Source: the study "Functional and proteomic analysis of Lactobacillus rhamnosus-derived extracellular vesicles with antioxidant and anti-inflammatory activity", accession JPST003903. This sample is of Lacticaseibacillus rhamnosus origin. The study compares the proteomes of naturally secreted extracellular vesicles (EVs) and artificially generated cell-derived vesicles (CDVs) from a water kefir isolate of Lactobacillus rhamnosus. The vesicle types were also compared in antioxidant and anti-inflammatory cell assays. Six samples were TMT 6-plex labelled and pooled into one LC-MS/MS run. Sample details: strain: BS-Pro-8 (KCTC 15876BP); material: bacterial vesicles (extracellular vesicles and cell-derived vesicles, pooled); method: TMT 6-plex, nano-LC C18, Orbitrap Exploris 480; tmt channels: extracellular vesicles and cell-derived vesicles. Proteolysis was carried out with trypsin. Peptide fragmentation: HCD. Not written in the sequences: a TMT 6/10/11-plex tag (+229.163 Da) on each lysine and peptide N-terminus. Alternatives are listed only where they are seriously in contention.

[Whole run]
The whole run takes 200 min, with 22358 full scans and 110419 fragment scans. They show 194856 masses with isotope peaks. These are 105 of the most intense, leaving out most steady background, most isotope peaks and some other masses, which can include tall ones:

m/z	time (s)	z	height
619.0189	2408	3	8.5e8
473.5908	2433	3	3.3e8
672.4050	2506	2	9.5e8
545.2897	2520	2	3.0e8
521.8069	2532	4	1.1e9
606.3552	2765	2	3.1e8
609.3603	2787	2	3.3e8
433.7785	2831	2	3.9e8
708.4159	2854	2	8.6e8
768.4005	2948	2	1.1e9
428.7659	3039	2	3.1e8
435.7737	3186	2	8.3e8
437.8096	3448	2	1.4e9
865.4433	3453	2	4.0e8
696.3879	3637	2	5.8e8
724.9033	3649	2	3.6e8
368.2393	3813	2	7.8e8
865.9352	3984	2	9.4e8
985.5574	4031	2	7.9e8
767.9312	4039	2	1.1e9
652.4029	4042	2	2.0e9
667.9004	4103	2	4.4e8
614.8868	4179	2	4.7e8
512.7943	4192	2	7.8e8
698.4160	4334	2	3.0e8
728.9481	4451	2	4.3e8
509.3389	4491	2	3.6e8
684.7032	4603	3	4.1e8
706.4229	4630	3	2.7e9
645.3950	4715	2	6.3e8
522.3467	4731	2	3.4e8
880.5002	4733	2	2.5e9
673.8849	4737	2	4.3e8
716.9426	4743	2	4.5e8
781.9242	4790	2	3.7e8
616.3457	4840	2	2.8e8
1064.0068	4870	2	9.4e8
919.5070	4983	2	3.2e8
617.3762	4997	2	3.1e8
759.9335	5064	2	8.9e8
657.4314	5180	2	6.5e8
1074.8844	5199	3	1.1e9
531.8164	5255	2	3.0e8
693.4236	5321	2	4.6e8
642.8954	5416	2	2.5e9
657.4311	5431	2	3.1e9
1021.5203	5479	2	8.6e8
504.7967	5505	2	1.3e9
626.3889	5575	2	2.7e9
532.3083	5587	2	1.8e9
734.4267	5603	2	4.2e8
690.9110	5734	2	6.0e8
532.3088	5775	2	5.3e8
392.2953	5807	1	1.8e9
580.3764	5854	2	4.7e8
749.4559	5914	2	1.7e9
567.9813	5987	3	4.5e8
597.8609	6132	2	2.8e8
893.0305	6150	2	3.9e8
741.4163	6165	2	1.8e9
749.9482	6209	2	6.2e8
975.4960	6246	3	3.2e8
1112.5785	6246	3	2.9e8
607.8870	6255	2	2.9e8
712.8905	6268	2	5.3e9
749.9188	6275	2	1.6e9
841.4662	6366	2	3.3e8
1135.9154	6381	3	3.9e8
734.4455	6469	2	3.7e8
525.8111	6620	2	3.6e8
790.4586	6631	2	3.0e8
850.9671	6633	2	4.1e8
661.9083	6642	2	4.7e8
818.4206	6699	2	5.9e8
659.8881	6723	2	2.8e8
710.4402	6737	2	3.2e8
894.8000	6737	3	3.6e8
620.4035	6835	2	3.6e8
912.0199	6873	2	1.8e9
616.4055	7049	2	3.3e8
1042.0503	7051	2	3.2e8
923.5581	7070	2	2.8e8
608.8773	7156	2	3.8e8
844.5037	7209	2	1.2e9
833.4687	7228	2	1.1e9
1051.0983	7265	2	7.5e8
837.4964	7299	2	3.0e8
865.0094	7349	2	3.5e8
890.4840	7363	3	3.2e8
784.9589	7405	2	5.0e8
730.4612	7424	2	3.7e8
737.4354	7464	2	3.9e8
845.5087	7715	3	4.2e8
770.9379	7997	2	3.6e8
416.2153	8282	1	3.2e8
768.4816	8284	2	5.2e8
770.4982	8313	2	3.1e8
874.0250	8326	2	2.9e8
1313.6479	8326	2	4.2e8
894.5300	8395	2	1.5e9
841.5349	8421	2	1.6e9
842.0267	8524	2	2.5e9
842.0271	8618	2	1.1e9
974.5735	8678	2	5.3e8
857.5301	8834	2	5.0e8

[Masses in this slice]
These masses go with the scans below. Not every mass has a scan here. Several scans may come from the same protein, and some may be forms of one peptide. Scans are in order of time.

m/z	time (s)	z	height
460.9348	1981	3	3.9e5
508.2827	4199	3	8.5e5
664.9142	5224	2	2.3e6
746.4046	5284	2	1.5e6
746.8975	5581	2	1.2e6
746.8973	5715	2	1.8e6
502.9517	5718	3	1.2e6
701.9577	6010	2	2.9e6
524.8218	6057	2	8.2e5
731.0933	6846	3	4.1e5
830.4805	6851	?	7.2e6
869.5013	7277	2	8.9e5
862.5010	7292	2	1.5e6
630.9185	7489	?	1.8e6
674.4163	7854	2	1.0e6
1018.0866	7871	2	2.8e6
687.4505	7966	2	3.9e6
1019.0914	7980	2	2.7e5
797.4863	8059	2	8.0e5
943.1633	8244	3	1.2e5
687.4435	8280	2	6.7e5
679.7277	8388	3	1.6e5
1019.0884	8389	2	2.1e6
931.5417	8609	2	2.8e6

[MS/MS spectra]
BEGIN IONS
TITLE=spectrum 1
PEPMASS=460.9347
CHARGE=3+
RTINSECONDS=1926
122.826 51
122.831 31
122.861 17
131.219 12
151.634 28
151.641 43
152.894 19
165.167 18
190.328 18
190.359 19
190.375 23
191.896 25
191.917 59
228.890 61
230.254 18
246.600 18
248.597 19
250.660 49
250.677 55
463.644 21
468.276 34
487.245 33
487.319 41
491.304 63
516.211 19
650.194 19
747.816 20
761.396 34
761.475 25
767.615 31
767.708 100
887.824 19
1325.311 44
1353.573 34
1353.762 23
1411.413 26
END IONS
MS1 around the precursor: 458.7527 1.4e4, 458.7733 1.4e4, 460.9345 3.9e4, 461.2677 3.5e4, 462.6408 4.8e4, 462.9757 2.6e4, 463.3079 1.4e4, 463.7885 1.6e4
Putative peptide: unassigned

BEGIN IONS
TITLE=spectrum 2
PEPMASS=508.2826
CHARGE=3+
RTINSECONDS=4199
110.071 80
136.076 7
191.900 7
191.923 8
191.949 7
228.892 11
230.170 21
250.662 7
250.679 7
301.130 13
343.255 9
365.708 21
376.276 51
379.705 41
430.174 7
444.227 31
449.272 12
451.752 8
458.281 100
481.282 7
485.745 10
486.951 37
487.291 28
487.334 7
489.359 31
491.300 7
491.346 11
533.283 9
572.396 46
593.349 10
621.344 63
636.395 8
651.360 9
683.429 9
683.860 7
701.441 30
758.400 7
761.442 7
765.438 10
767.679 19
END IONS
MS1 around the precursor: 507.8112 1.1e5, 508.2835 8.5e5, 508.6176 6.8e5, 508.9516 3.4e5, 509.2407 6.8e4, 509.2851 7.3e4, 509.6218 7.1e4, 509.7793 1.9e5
Putative peptide: LDYHEM[Oxidation]LK (prob. 99%)
From: Glycosyl transferase family 2 (CYJ91_08815, A0AAP8IZJ3)
Fragment matches:
376.276,y(1)
489.359,y(2)
636.395,y(3)
765.438,y(4)
451.752,y(5)++
533.283,y(6)++
343.255,b(1)
458.281,b(2)
621.344,b(3)
758.400,b(4)
379.705,b(4)++
444.227,b(5)++
572.396,y(3)-CH4SO
701.441,y(4)-CH4SO
593.349,a(3)
486.951,parent-CH4SO+++
301.130,internal-YH
430.174,internal-YHE
110.071,H immonium
136.076,Y immonium
230.170,whole tag

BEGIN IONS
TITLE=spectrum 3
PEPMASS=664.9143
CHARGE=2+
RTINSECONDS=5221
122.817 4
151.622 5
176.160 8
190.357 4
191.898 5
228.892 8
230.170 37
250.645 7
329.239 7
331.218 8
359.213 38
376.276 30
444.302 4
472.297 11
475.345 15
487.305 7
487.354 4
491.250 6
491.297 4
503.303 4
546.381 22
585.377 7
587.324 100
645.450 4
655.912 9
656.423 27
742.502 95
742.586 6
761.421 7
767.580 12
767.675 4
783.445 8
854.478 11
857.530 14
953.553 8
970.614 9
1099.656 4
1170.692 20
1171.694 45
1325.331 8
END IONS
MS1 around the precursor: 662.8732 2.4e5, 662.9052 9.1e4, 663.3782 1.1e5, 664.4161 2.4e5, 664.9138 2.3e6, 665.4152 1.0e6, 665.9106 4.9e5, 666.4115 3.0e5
Putative peptide: EIDPVAVK (prob. 99%)
From: Cation transporter (BWR10_12525, A0AAX0JYK3)
Fragment matches:
376.276,y(1)
475.345,y(2)
546.381,y(3)
645.450,y(4)
742.502,y(5)
857.530,y(6)
970.614,y(7)
359.213,b(1)
472.297,b(2)
587.324,b(3)
783.445,b(5)
854.478,b(6)
953.553,b(7)
331.218,a(1)
444.302,a(2)
655.912,parent-H2O++
230.170,whole tag

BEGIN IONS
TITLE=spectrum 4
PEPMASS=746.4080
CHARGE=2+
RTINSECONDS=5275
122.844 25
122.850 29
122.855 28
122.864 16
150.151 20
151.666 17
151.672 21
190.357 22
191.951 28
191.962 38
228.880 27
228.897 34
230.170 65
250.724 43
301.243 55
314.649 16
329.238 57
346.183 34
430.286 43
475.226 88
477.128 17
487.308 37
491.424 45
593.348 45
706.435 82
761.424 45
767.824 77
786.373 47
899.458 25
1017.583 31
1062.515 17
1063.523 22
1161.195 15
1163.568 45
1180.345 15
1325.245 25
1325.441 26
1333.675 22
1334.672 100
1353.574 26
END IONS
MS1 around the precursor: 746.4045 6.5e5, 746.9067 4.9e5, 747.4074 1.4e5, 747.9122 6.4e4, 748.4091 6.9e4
Putative peptide: VTYLPVDENGR (prob. 99%)
From: cysteine desulfurase (HWN39_01705, A0A7Y7QDQ9)
Fragment matches:
346.183,y(3)
475.226,y(4)
786.373,y(7)
899.458,y(8)
1062.515,y(9)
1163.568,y(10)
329.238,b(1)
430.286,b(2)
593.348,b(3)
706.435,b(4)
1017.583,b(7)
301.243,a(1)
230.170,whole tag
1063.523,y(9) M+1

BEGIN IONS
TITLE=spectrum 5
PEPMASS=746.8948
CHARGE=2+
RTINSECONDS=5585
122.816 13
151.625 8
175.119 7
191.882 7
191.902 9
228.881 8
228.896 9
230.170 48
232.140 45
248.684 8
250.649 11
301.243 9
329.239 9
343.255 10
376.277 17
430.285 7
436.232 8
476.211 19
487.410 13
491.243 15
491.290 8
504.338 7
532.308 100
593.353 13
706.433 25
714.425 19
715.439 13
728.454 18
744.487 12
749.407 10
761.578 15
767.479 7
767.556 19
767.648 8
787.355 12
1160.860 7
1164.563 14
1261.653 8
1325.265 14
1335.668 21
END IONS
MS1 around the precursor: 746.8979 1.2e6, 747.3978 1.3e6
Relative to scan 4, this peptide measures about 0.97 Da heavier. The peaks in common include scan 4's b(1), b(2), b(3) and b(4). Shifted by that mass: that scan's y(4) to 476.211, y(7) to 787.355, y(10) to 1164.563.
Putative peptide: VTYLPVDEN[Deamidated]GR (prob. 99%)
From: cysteine desulfurase (HWN39_01705, A0A7Y7QDQ9)
Fragment matches:
175.119,y(1)
232.140,y(2)
476.211,y(4)
787.355,y(7)
1164.563,y(10)
329.239,b(1)
430.285,b(2)
593.353,b(3)
706.433,b(4)
1261.653,b(9)
301.243,a(1)
230.170,whole tag

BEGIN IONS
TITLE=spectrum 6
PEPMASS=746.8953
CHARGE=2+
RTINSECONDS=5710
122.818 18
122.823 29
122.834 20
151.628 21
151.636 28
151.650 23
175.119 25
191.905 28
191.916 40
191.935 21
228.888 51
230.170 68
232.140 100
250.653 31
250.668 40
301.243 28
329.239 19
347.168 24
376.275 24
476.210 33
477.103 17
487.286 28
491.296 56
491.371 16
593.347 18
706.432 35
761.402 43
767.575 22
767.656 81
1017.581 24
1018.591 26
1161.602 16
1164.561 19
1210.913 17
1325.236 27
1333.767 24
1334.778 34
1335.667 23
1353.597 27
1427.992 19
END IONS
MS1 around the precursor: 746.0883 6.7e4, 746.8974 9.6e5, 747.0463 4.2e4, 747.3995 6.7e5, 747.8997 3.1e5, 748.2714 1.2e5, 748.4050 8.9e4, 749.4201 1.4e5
The same precursor as scan 5, but 2 min later. Shared peaks include that scan's b(1), b(3), b(4), y(1), y(2), y(4) and y(10).
Putative peptide: VTYLPVDEN[Deamidated]GR (prob. 99%)
From: cysteine desulfurase (HWN39_01705, A0A7Y7QDQ9)
Fragment matches:
175.119,y(1)
232.140,y(2)
347.168,y(3)
476.210,y(4)
1164.561,y(10)
329.239,b(1)
593.347,b(3)
706.432,b(4)
1017.581,b(7)
301.243,a(1)
230.170,whole tag
1018.591,b(7) M+1

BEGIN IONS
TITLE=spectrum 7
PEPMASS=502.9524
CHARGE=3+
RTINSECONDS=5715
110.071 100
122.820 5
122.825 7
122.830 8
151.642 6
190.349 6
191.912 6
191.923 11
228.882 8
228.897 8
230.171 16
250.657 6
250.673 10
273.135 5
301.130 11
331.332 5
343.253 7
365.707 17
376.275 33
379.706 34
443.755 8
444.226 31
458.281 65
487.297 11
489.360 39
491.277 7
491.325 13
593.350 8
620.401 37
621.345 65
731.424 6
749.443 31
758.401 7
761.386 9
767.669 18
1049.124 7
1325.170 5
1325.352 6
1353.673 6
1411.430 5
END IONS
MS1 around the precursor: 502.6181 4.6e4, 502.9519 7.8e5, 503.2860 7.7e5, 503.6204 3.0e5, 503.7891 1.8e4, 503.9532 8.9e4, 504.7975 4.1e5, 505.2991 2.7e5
Against scan 2, the neutral mass is about 15.99 Da lighter. Recurring here: scan 2's b(1), b(2), b(3), b(4), b(4)++, b(5)++, y(1) and y(2). Shifted by that mass, divided by the ion's charge: that scan's y(3) to 620.401, y(4) to 749.443, y(5)++ to 443.755.
Putative peptide: LDYHEMLK (prob. 99%)
From: Glycosyl transferase family 2 (CYJ91_08815, A0AAP8IZJ3)
Fragment matches:
376.275,y(1)
489.360,y(2)
620.401,y(3)
749.443,y(4)
443.755,y(5)++
343.253,b(1)
458.281,b(2)
621.345,b(3)
758.401,b(4)
379.706,b(4)++
444.226,b(5)++
593.350,a(3)
273.135,internal-YH-CO
301.130,internal-YH
110.071,H immonium
230.171,whole tag

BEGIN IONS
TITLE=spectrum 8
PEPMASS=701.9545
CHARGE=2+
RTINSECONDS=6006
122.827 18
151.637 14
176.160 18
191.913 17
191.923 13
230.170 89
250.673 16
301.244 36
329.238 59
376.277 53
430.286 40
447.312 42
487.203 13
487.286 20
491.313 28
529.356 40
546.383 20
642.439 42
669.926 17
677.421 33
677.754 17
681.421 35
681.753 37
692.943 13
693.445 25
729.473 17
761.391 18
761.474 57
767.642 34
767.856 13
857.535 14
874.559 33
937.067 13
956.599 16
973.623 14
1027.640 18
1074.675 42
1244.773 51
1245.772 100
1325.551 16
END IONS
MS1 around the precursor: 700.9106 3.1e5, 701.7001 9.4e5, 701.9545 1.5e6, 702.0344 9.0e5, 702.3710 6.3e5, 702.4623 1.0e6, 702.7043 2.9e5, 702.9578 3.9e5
Putative peptide: VTVLSQVAK (prob. 99%)
From: APC family permease (CYJ91_07680, A0AAP8LVS7)
Fragment matches:
376.277,y(1)
447.312,y(2)
546.383,y(3)
761.474,y(5)
874.559,y(6)
973.623,y(7)
1074.675,y(8)
329.238,b(1)
430.286,b(2)
529.356,b(3)
642.439,b(4)
729.473,b(5)
857.535,b(6)
956.599,b(7)
1027.640,b(8)
301.244,a(1)
693.445,parent-NH3++
230.170,whole tag

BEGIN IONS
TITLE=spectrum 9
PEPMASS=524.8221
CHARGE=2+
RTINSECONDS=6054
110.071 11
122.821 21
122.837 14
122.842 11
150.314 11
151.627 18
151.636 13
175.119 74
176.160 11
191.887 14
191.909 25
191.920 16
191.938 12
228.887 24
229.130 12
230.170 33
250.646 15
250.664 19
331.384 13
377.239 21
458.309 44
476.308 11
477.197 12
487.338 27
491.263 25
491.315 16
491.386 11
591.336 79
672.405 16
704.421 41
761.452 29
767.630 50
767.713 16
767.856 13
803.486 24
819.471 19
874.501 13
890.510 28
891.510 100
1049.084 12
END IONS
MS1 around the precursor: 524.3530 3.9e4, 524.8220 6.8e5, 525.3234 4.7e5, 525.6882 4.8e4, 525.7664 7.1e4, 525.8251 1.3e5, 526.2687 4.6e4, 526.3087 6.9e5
Putative peptide: FVDIVAR (prob. 85%); anything else (prob. 15%)
From: APC family permease (CYJ91_07680, A0AAP8LVS7)
Fragment matches:
175.119,y(1)
458.309,y(4)
672.405,y(6)
377.239,b(1)
476.308,b(2)
591.336,b(3)
704.421,b(4)
803.486,b(5)
229.130,y(2)-NH3
230.170,whole tag

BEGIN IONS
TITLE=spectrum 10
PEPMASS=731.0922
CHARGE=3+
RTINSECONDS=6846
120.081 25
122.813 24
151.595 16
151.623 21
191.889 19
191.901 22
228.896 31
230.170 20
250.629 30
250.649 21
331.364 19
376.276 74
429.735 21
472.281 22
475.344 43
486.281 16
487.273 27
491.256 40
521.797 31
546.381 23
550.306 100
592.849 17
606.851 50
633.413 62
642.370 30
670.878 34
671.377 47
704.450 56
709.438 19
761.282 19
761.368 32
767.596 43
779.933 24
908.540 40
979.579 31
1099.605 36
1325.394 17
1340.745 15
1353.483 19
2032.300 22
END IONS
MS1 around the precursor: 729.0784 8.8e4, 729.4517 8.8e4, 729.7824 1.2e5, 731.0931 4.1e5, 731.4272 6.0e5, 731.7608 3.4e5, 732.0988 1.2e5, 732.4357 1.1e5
Putative peptide: RAGTENIAGIAGFASAVK (prob. 99%)
From: cysteine desulfurase (HWN39_01705, A0A7Y7QDQ9)
Fragment matches:
376.276,y(1)
475.344,y(2)
546.381,y(3)
633.413,y(4)
704.450,y(5)
908.540,y(7)
979.579,y(8)
429.735,b(6)++
486.281,b(7)++
521.797,b(8)++
1099.605,b(9)
550.306,b(9)++
606.851,b(10)++
642.370,b(11)++
1340.745,b(12)
670.878,b(12)++
779.933,b(14)++
120.081,F immonium
230.170,whole tag
671.377,b(12)++ M+1

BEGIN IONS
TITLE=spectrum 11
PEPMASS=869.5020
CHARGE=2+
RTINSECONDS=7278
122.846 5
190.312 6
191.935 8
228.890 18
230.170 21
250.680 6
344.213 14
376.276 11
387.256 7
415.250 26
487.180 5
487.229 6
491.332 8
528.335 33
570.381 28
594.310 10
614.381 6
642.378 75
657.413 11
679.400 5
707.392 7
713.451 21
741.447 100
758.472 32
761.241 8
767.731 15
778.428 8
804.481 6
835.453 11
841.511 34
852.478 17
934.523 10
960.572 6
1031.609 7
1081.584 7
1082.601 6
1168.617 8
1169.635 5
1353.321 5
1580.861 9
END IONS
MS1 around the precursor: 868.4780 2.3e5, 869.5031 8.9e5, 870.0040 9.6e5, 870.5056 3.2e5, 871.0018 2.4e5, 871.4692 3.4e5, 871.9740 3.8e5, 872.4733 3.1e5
Putative peptide: SYNIAGVFSPPK (prob. 99%)
From: Peptide ABC transporter permease (BWR10_14250, A0AAP7KLA6)
Fragment matches:
376.276,y(1)
570.381,y(3)
657.413,y(4)
804.481,y(5)
960.572,y(7)
1031.609,y(8)
594.310,b(3)
707.392,b(4)
778.428,b(5)
835.453,b(6)
934.523,b(7)
1081.584,b(8)
1168.617,b(9)
679.400,a(4)
230.170,whole tag

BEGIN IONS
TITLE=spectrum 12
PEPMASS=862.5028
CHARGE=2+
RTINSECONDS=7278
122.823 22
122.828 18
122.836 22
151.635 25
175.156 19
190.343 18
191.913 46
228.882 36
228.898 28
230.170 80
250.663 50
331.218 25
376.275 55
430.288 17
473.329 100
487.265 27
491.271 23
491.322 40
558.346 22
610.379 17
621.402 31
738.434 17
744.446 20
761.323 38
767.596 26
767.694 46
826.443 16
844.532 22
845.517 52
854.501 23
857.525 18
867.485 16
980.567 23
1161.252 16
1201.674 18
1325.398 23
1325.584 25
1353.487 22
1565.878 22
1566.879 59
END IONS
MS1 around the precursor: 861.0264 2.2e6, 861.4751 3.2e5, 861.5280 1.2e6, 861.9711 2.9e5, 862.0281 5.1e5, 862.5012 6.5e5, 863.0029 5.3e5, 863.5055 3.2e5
Putative peptide: TVQSVLEQSFK (prob. 99%)
From: Glycosyl transferase family 2 (CYJ91_08815, A0AAP8IZJ3)
Fragment matches:
376.275,y(1)
610.379,y(3)
738.434,y(4)
867.485,y(5)
980.567,y(6)
331.218,b(1)
430.288,b(2)
558.346,b(3)
744.446,b(5)
857.525,b(6)
1201.674,b(9)
230.170,whole tag

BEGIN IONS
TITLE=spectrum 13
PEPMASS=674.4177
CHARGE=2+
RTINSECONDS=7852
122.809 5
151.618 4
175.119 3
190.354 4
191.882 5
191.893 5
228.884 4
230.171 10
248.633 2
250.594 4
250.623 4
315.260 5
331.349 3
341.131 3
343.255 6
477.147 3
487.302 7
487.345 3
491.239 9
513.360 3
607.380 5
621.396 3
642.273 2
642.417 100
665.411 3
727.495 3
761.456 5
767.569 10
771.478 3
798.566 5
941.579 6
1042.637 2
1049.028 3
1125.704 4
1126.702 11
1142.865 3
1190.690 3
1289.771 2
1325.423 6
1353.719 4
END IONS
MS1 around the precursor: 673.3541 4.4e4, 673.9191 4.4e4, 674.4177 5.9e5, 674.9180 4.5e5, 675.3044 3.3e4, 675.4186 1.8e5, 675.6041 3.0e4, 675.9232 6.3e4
Putative peptide: IGLLTVM[Oxidation]LSR (prob. 65%); anything else (prob. 35%)
From: Glycosyl transferase family 2 (CYJ91_08815, A0AAP8IZJ3), if the peptide is right
Fragment matches:
175.119,y(1)
343.255,b(1)
513.360,b(3)
727.495,b(5)
771.478,y(7)-CH4SO
941.579,y(9)-CH4SO
315.260,a(1)
642.417,parent-CH4SO++
665.411,parent-H2O++
230.171,whole tag

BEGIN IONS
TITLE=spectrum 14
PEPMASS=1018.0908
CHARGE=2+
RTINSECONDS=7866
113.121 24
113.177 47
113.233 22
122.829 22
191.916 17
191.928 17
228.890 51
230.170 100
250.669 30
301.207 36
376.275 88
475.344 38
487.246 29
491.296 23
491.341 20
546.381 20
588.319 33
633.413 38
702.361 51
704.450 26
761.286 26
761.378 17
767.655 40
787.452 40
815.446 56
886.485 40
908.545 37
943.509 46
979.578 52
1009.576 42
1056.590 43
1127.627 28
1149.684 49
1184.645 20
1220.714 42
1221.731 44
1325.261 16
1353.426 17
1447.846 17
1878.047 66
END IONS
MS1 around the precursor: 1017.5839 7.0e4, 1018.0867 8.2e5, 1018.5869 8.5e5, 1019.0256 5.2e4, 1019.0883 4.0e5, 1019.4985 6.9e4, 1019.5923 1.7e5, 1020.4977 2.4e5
Relative to scan 10, the neutral mass is about 156.09 Da lighter. Shared peaks include that scan's y(1), y(2), y(3), y(4), y(5), y(7) and y(8). Moved by the same mass: scan 10's b(9) to 943.509 (b(8) here), b(12) to 1184.645 (b(11) here).
Putative peptide: AGTENIAGIAGFASAVK (prob. 90%)
From: cysteine desulfurase (HWN39_01705, A0A7Y7QDQ9)
Fragment matches:
376.275,y(1)
475.344,y(2)
546.381,y(3)
633.413,y(4)
704.450,y(5)
908.545,y(7)
979.578,y(8)
1149.684,y(10)
1220.714,y(11)
1447.846,y(13)
301.207,b(1)
588.319,b(4)
702.361,b(5)
815.446,b(6)
886.485,b(7)
943.509,b(8)
1056.590,b(9)
1127.627,b(10)
1184.645,b(11)
787.452,a(6)
1009.576,parent-NH3++
230.170,whole tag

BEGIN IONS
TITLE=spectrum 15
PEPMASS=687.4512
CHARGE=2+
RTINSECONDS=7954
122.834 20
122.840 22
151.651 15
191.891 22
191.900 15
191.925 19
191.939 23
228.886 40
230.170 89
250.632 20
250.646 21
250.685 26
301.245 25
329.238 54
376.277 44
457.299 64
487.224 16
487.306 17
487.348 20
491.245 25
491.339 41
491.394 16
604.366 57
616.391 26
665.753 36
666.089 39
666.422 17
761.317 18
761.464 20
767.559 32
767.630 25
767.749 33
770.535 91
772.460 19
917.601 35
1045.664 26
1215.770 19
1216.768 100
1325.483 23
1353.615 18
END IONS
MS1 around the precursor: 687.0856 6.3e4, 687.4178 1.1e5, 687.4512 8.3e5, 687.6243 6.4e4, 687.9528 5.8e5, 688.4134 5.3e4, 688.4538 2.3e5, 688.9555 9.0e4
Putative peptide: VQFPALLK (prob. 99%)
From: cysteine desulfurase (HWN39_01705, A0A7Y7QDQ9)
Fragment matches:
376.277,y(1)
770.535,y(5)
917.601,y(6)
1045.664,y(7)
329.238,b(1)
457.299,b(2)
604.366,b(3)
772.460,b(5)
301.245,a(1)
230.170,whole tag

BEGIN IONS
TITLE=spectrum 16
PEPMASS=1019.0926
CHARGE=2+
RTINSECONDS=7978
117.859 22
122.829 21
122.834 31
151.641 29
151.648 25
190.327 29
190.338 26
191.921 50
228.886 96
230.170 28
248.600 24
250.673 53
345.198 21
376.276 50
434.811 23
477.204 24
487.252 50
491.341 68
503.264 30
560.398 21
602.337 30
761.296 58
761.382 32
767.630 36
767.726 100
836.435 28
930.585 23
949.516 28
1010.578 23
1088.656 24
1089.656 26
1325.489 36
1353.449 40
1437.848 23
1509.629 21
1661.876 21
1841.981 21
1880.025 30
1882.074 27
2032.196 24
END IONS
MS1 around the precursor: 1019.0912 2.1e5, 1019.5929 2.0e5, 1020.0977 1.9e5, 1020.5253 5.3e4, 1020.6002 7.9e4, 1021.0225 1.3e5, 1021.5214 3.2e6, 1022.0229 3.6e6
Putative peptide: N[Deamidated]GTVAYLASEQILAK (prob. 99%)
From: Glycosyl transferase family 2 (CYJ91_08815, A0AAP8IZJ3)
Fragment matches:
376.276,y(1)
560.398,y(3)
930.585,y(6)
1088.656,y(8)
345.198,b(1)
503.264,b(3)
602.337,b(4)
836.435,b(6)
949.516,b(7)
1661.876,b(14)
1010.578,parent-NH3++
230.170,whole tag
1089.656,y(8) M+1

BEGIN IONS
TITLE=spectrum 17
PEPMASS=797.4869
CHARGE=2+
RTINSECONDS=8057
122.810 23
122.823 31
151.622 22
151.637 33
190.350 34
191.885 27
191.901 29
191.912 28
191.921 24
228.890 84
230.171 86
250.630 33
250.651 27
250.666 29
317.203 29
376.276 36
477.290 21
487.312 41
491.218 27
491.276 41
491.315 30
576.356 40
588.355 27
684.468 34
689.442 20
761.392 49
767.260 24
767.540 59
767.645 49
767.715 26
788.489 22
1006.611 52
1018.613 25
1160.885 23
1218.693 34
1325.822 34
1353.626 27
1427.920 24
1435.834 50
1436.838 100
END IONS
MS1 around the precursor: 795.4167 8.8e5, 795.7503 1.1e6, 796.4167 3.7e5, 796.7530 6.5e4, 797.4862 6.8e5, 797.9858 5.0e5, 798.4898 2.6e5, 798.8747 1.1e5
Putative peptide: STGLGLFLAEK (prob. 99%)
From: histidine kinase (HWN39_06305, A0A7Y7QFP2)
Fragment matches:
376.276,y(1)
576.356,y(3)
689.442,y(4)
1006.611,y(7)
317.203,b(1)
588.355,b(4)
1018.613,b(8)
1218.693,b(10)
487.312,y(2)-H2O
230.171,whole tag

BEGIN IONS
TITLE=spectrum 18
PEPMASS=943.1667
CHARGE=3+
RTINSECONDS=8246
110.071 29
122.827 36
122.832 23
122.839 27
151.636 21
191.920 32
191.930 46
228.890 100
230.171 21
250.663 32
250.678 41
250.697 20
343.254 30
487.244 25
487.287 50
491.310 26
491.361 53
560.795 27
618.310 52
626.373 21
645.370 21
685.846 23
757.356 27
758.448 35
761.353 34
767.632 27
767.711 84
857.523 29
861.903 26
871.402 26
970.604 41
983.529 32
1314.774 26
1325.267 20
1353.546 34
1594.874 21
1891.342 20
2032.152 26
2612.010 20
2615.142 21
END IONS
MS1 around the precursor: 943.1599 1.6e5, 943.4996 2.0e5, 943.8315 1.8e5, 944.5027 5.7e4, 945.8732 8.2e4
Putative peptide: LPADVEEHDYDGSTVIVLVGNVTR (prob. 90%)
From: APC family permease (CYJ91_07680, A0AAP8LVS7)
Fragment matches:
645.370,y(6)
758.448,y(7)
857.523,y(8)
970.604,y(9)
1314.774,y(13)
343.254,b(1)
626.373,b(4)
983.529,b(7)
560.795,b(8)++
618.310,b(9)++
757.356,b(11)++
110.071,H immonium
230.171,whole tag

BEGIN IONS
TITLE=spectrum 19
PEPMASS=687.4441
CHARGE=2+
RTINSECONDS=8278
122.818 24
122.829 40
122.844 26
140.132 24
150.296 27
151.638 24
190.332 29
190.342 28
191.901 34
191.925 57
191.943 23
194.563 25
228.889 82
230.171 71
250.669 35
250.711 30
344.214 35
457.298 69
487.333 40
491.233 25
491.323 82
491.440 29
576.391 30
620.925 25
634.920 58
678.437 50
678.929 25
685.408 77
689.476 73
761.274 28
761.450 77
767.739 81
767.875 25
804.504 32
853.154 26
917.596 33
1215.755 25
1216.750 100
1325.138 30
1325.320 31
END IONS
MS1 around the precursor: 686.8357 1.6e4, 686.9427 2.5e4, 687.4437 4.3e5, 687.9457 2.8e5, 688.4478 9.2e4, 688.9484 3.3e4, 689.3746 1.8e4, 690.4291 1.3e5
Putative peptide: NLIDILKS (prob. 99%)
From: Peptide ABC transporter permease (BWR10_14250, A0AAP7KLA6)
Fragment matches:
576.391,y(3)
689.476,y(4)
804.504,y(5)
917.596,y(6)
344.214,b(1)
457.298,b(2)
685.408,b(4)
634.920,b(7)++
678.437,parent-H2O++
678.929,parent-NH3++
230.171,whole tag

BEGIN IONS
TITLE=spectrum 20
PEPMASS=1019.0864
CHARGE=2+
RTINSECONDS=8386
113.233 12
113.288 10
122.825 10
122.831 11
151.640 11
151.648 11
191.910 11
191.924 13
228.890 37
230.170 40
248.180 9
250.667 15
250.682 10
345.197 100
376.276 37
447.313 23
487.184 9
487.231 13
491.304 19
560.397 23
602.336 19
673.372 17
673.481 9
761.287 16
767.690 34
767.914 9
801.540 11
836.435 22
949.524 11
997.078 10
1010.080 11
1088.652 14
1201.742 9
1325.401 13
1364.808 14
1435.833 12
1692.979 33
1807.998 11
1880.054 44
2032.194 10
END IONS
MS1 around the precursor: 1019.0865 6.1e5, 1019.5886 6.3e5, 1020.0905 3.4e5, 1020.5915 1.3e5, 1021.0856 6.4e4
Same precursor as scan 16, but 7 min later. Recurring here: that scan's b(1), b(4), b(6), b(7), y(1), y(3) and y(8).
Putative peptide: N[Deamidated]GTVAYLASEQILAK (prob. 99%)
From: Glycosyl transferase family 2 (CYJ91_08815, A0AAP8IZJ3)
Fragment matches:
376.276,y(1)
447.313,y(2)
560.397,y(3)
673.481,y(4)
801.540,y(5)
1088.652,y(8)
1201.742,y(9)
1364.808,y(10)
1435.833,y(11)
1692.979,y(14)
345.197,b(1)
602.336,b(4)
673.372,b(5)
836.435,b(6)
949.524,b(7)
1010.080,parent-H2O++
230.170,whole tag

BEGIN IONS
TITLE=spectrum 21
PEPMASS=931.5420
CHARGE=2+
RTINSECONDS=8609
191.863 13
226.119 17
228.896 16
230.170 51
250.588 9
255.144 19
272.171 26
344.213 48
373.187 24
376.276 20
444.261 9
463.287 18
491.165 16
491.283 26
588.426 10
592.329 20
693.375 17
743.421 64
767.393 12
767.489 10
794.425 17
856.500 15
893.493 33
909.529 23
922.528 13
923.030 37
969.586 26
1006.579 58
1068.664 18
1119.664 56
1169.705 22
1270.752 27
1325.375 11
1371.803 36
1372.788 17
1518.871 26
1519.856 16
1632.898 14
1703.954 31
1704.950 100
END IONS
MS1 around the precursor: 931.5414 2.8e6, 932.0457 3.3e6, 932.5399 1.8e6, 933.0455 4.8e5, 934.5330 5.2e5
Putative peptide: NFTTTVLIPQFVPR (prob. 99%)
From: APC family permease (CYJ91_07680, A0AAP8LVS7)
Fragment matches:
272.171,y(2)
743.421,y(6)
856.500,y(7)
969.586,y(8)
1068.664,y(9)
1169.705,y(10)
1270.752,y(11)
1371.803,y(12)
1518.871,y(13)
344.213,b(1)
491.283,b(2)
592.329,b(3)
693.375,b(4)
794.425,b(5)
893.493,b(6)
1006.579,b(7)
1119.664,b(8)
255.144,y(2)-NH3
463.287,a(2)
922.528,parent-H2O++
923.030,parent-NH3++
226.119,internal-PQ
373.187,internal-PQF
230.170,whole tag

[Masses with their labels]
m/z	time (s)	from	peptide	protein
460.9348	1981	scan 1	unlabelled	-
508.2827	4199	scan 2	LDYHEM[Oxidation]LK	Glycosyl transferase family 2 (A0AAP8IZJ3)
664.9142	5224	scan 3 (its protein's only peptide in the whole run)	EIDPVAVK	Cation transporter (A0AAX0JYK3) (rests on one peptide)
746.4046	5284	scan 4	VTYLPVDENGR	cysteine desulfurase (A0A7Y7QDQ9)
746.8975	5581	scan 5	VTYLPVDEN[Deamidated]GR	cysteine desulfurase (A0A7Y7QDQ9)
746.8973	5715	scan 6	VTYLPVDEN[Deamidated]GR	cysteine desulfurase (A0A7Y7QDQ9)
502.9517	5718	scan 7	LDYHEMLK	Glycosyl transferase family 2 (A0AAP8IZJ3)
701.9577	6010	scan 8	VTVLSQVAK	APC family permease (A0AAP8LVS7)
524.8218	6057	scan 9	FVDIVAR	APC family permease (A0AAP8LVS7)
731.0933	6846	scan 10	RAGTENIAGIAGFASAVK	cysteine desulfurase (A0A7Y7QDQ9)
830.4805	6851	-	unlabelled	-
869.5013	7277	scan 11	SYNIAGVFSPPK	Peptide ABC transporter permease (A0AAP7KLA6)
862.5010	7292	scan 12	TVQSVLEQSFK	Glycosyl transferase family 2 (A0AAP8IZJ3)
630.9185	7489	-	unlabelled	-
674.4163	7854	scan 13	IGLLTVM[Oxidation]LSR (uncertain)	Glycosyl transferase family 2 (A0AAP8IZJ3), if the peptide is right
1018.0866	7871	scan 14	AGTENIAGIAGFASAVK	cysteine desulfurase (A0A7Y7QDQ9)
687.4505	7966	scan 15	VQFPALLK	cysteine desulfurase (A0A7Y7QDQ9)
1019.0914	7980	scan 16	N[Deamidated]GTVAYLASEQILAK	Glycosyl transferase family 2 (A0AAP8IZJ3)
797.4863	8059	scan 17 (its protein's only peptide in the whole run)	STGLGLFLAEK	histidine kinase (A0A7Y7QFP2) (rests on one peptide)
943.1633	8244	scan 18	LPADVEEHDYDGSTVIVLVGNVTR	APC family permease (A0AAP8LVS7)
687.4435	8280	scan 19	NLIDILKS	Peptide ABC transporter permease (A0AAP7KLA6)
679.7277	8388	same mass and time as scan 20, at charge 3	N[Deamidated]GTVAYLASEQILAK	Glycosyl transferase family 2 (A0AAP8IZJ3)
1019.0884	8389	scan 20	N[Deamidated]GTVAYLASEQILAK	Glycosyl transferase family 2 (A0AAP8IZJ3)
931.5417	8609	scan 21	NFTTTVLIPQFVPR	APC family permease (A0AAP8LVS7)

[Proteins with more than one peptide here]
- Scans 2, 7, 12, 16 and 20: 3 peptides of Glycosyl transferase family 2 (CYJ91_08815, A0AAP8IZJ3). These scans cover residues 23-33, 142-149 and 187-201 of its 251 residues. Scan 13 may belong here too.
- Scans 4, 5, 6, 10, 14 and 15: 4 peptides of cysteine desulfurase (HWN39_01705, A0A7Y7QDQ9). These scans cover residues 117-127, 218-225 and 234-251 of its 387 residues.
- Scans 8, 9, 18 and 21: 4 peptides of APC family permease (CYJ91_07680, A0AAP8LVS7). These scans cover residues 281-289, 462-485, 548-554 and 560-573 of its 609 residues.
- Scans 11 and 19: 2 peptides of Peptide ABC transporter permease (BWR10_14250, A0AAP7KLA6). These scans cover residues 180-191 and 390-397 of its 397 residues.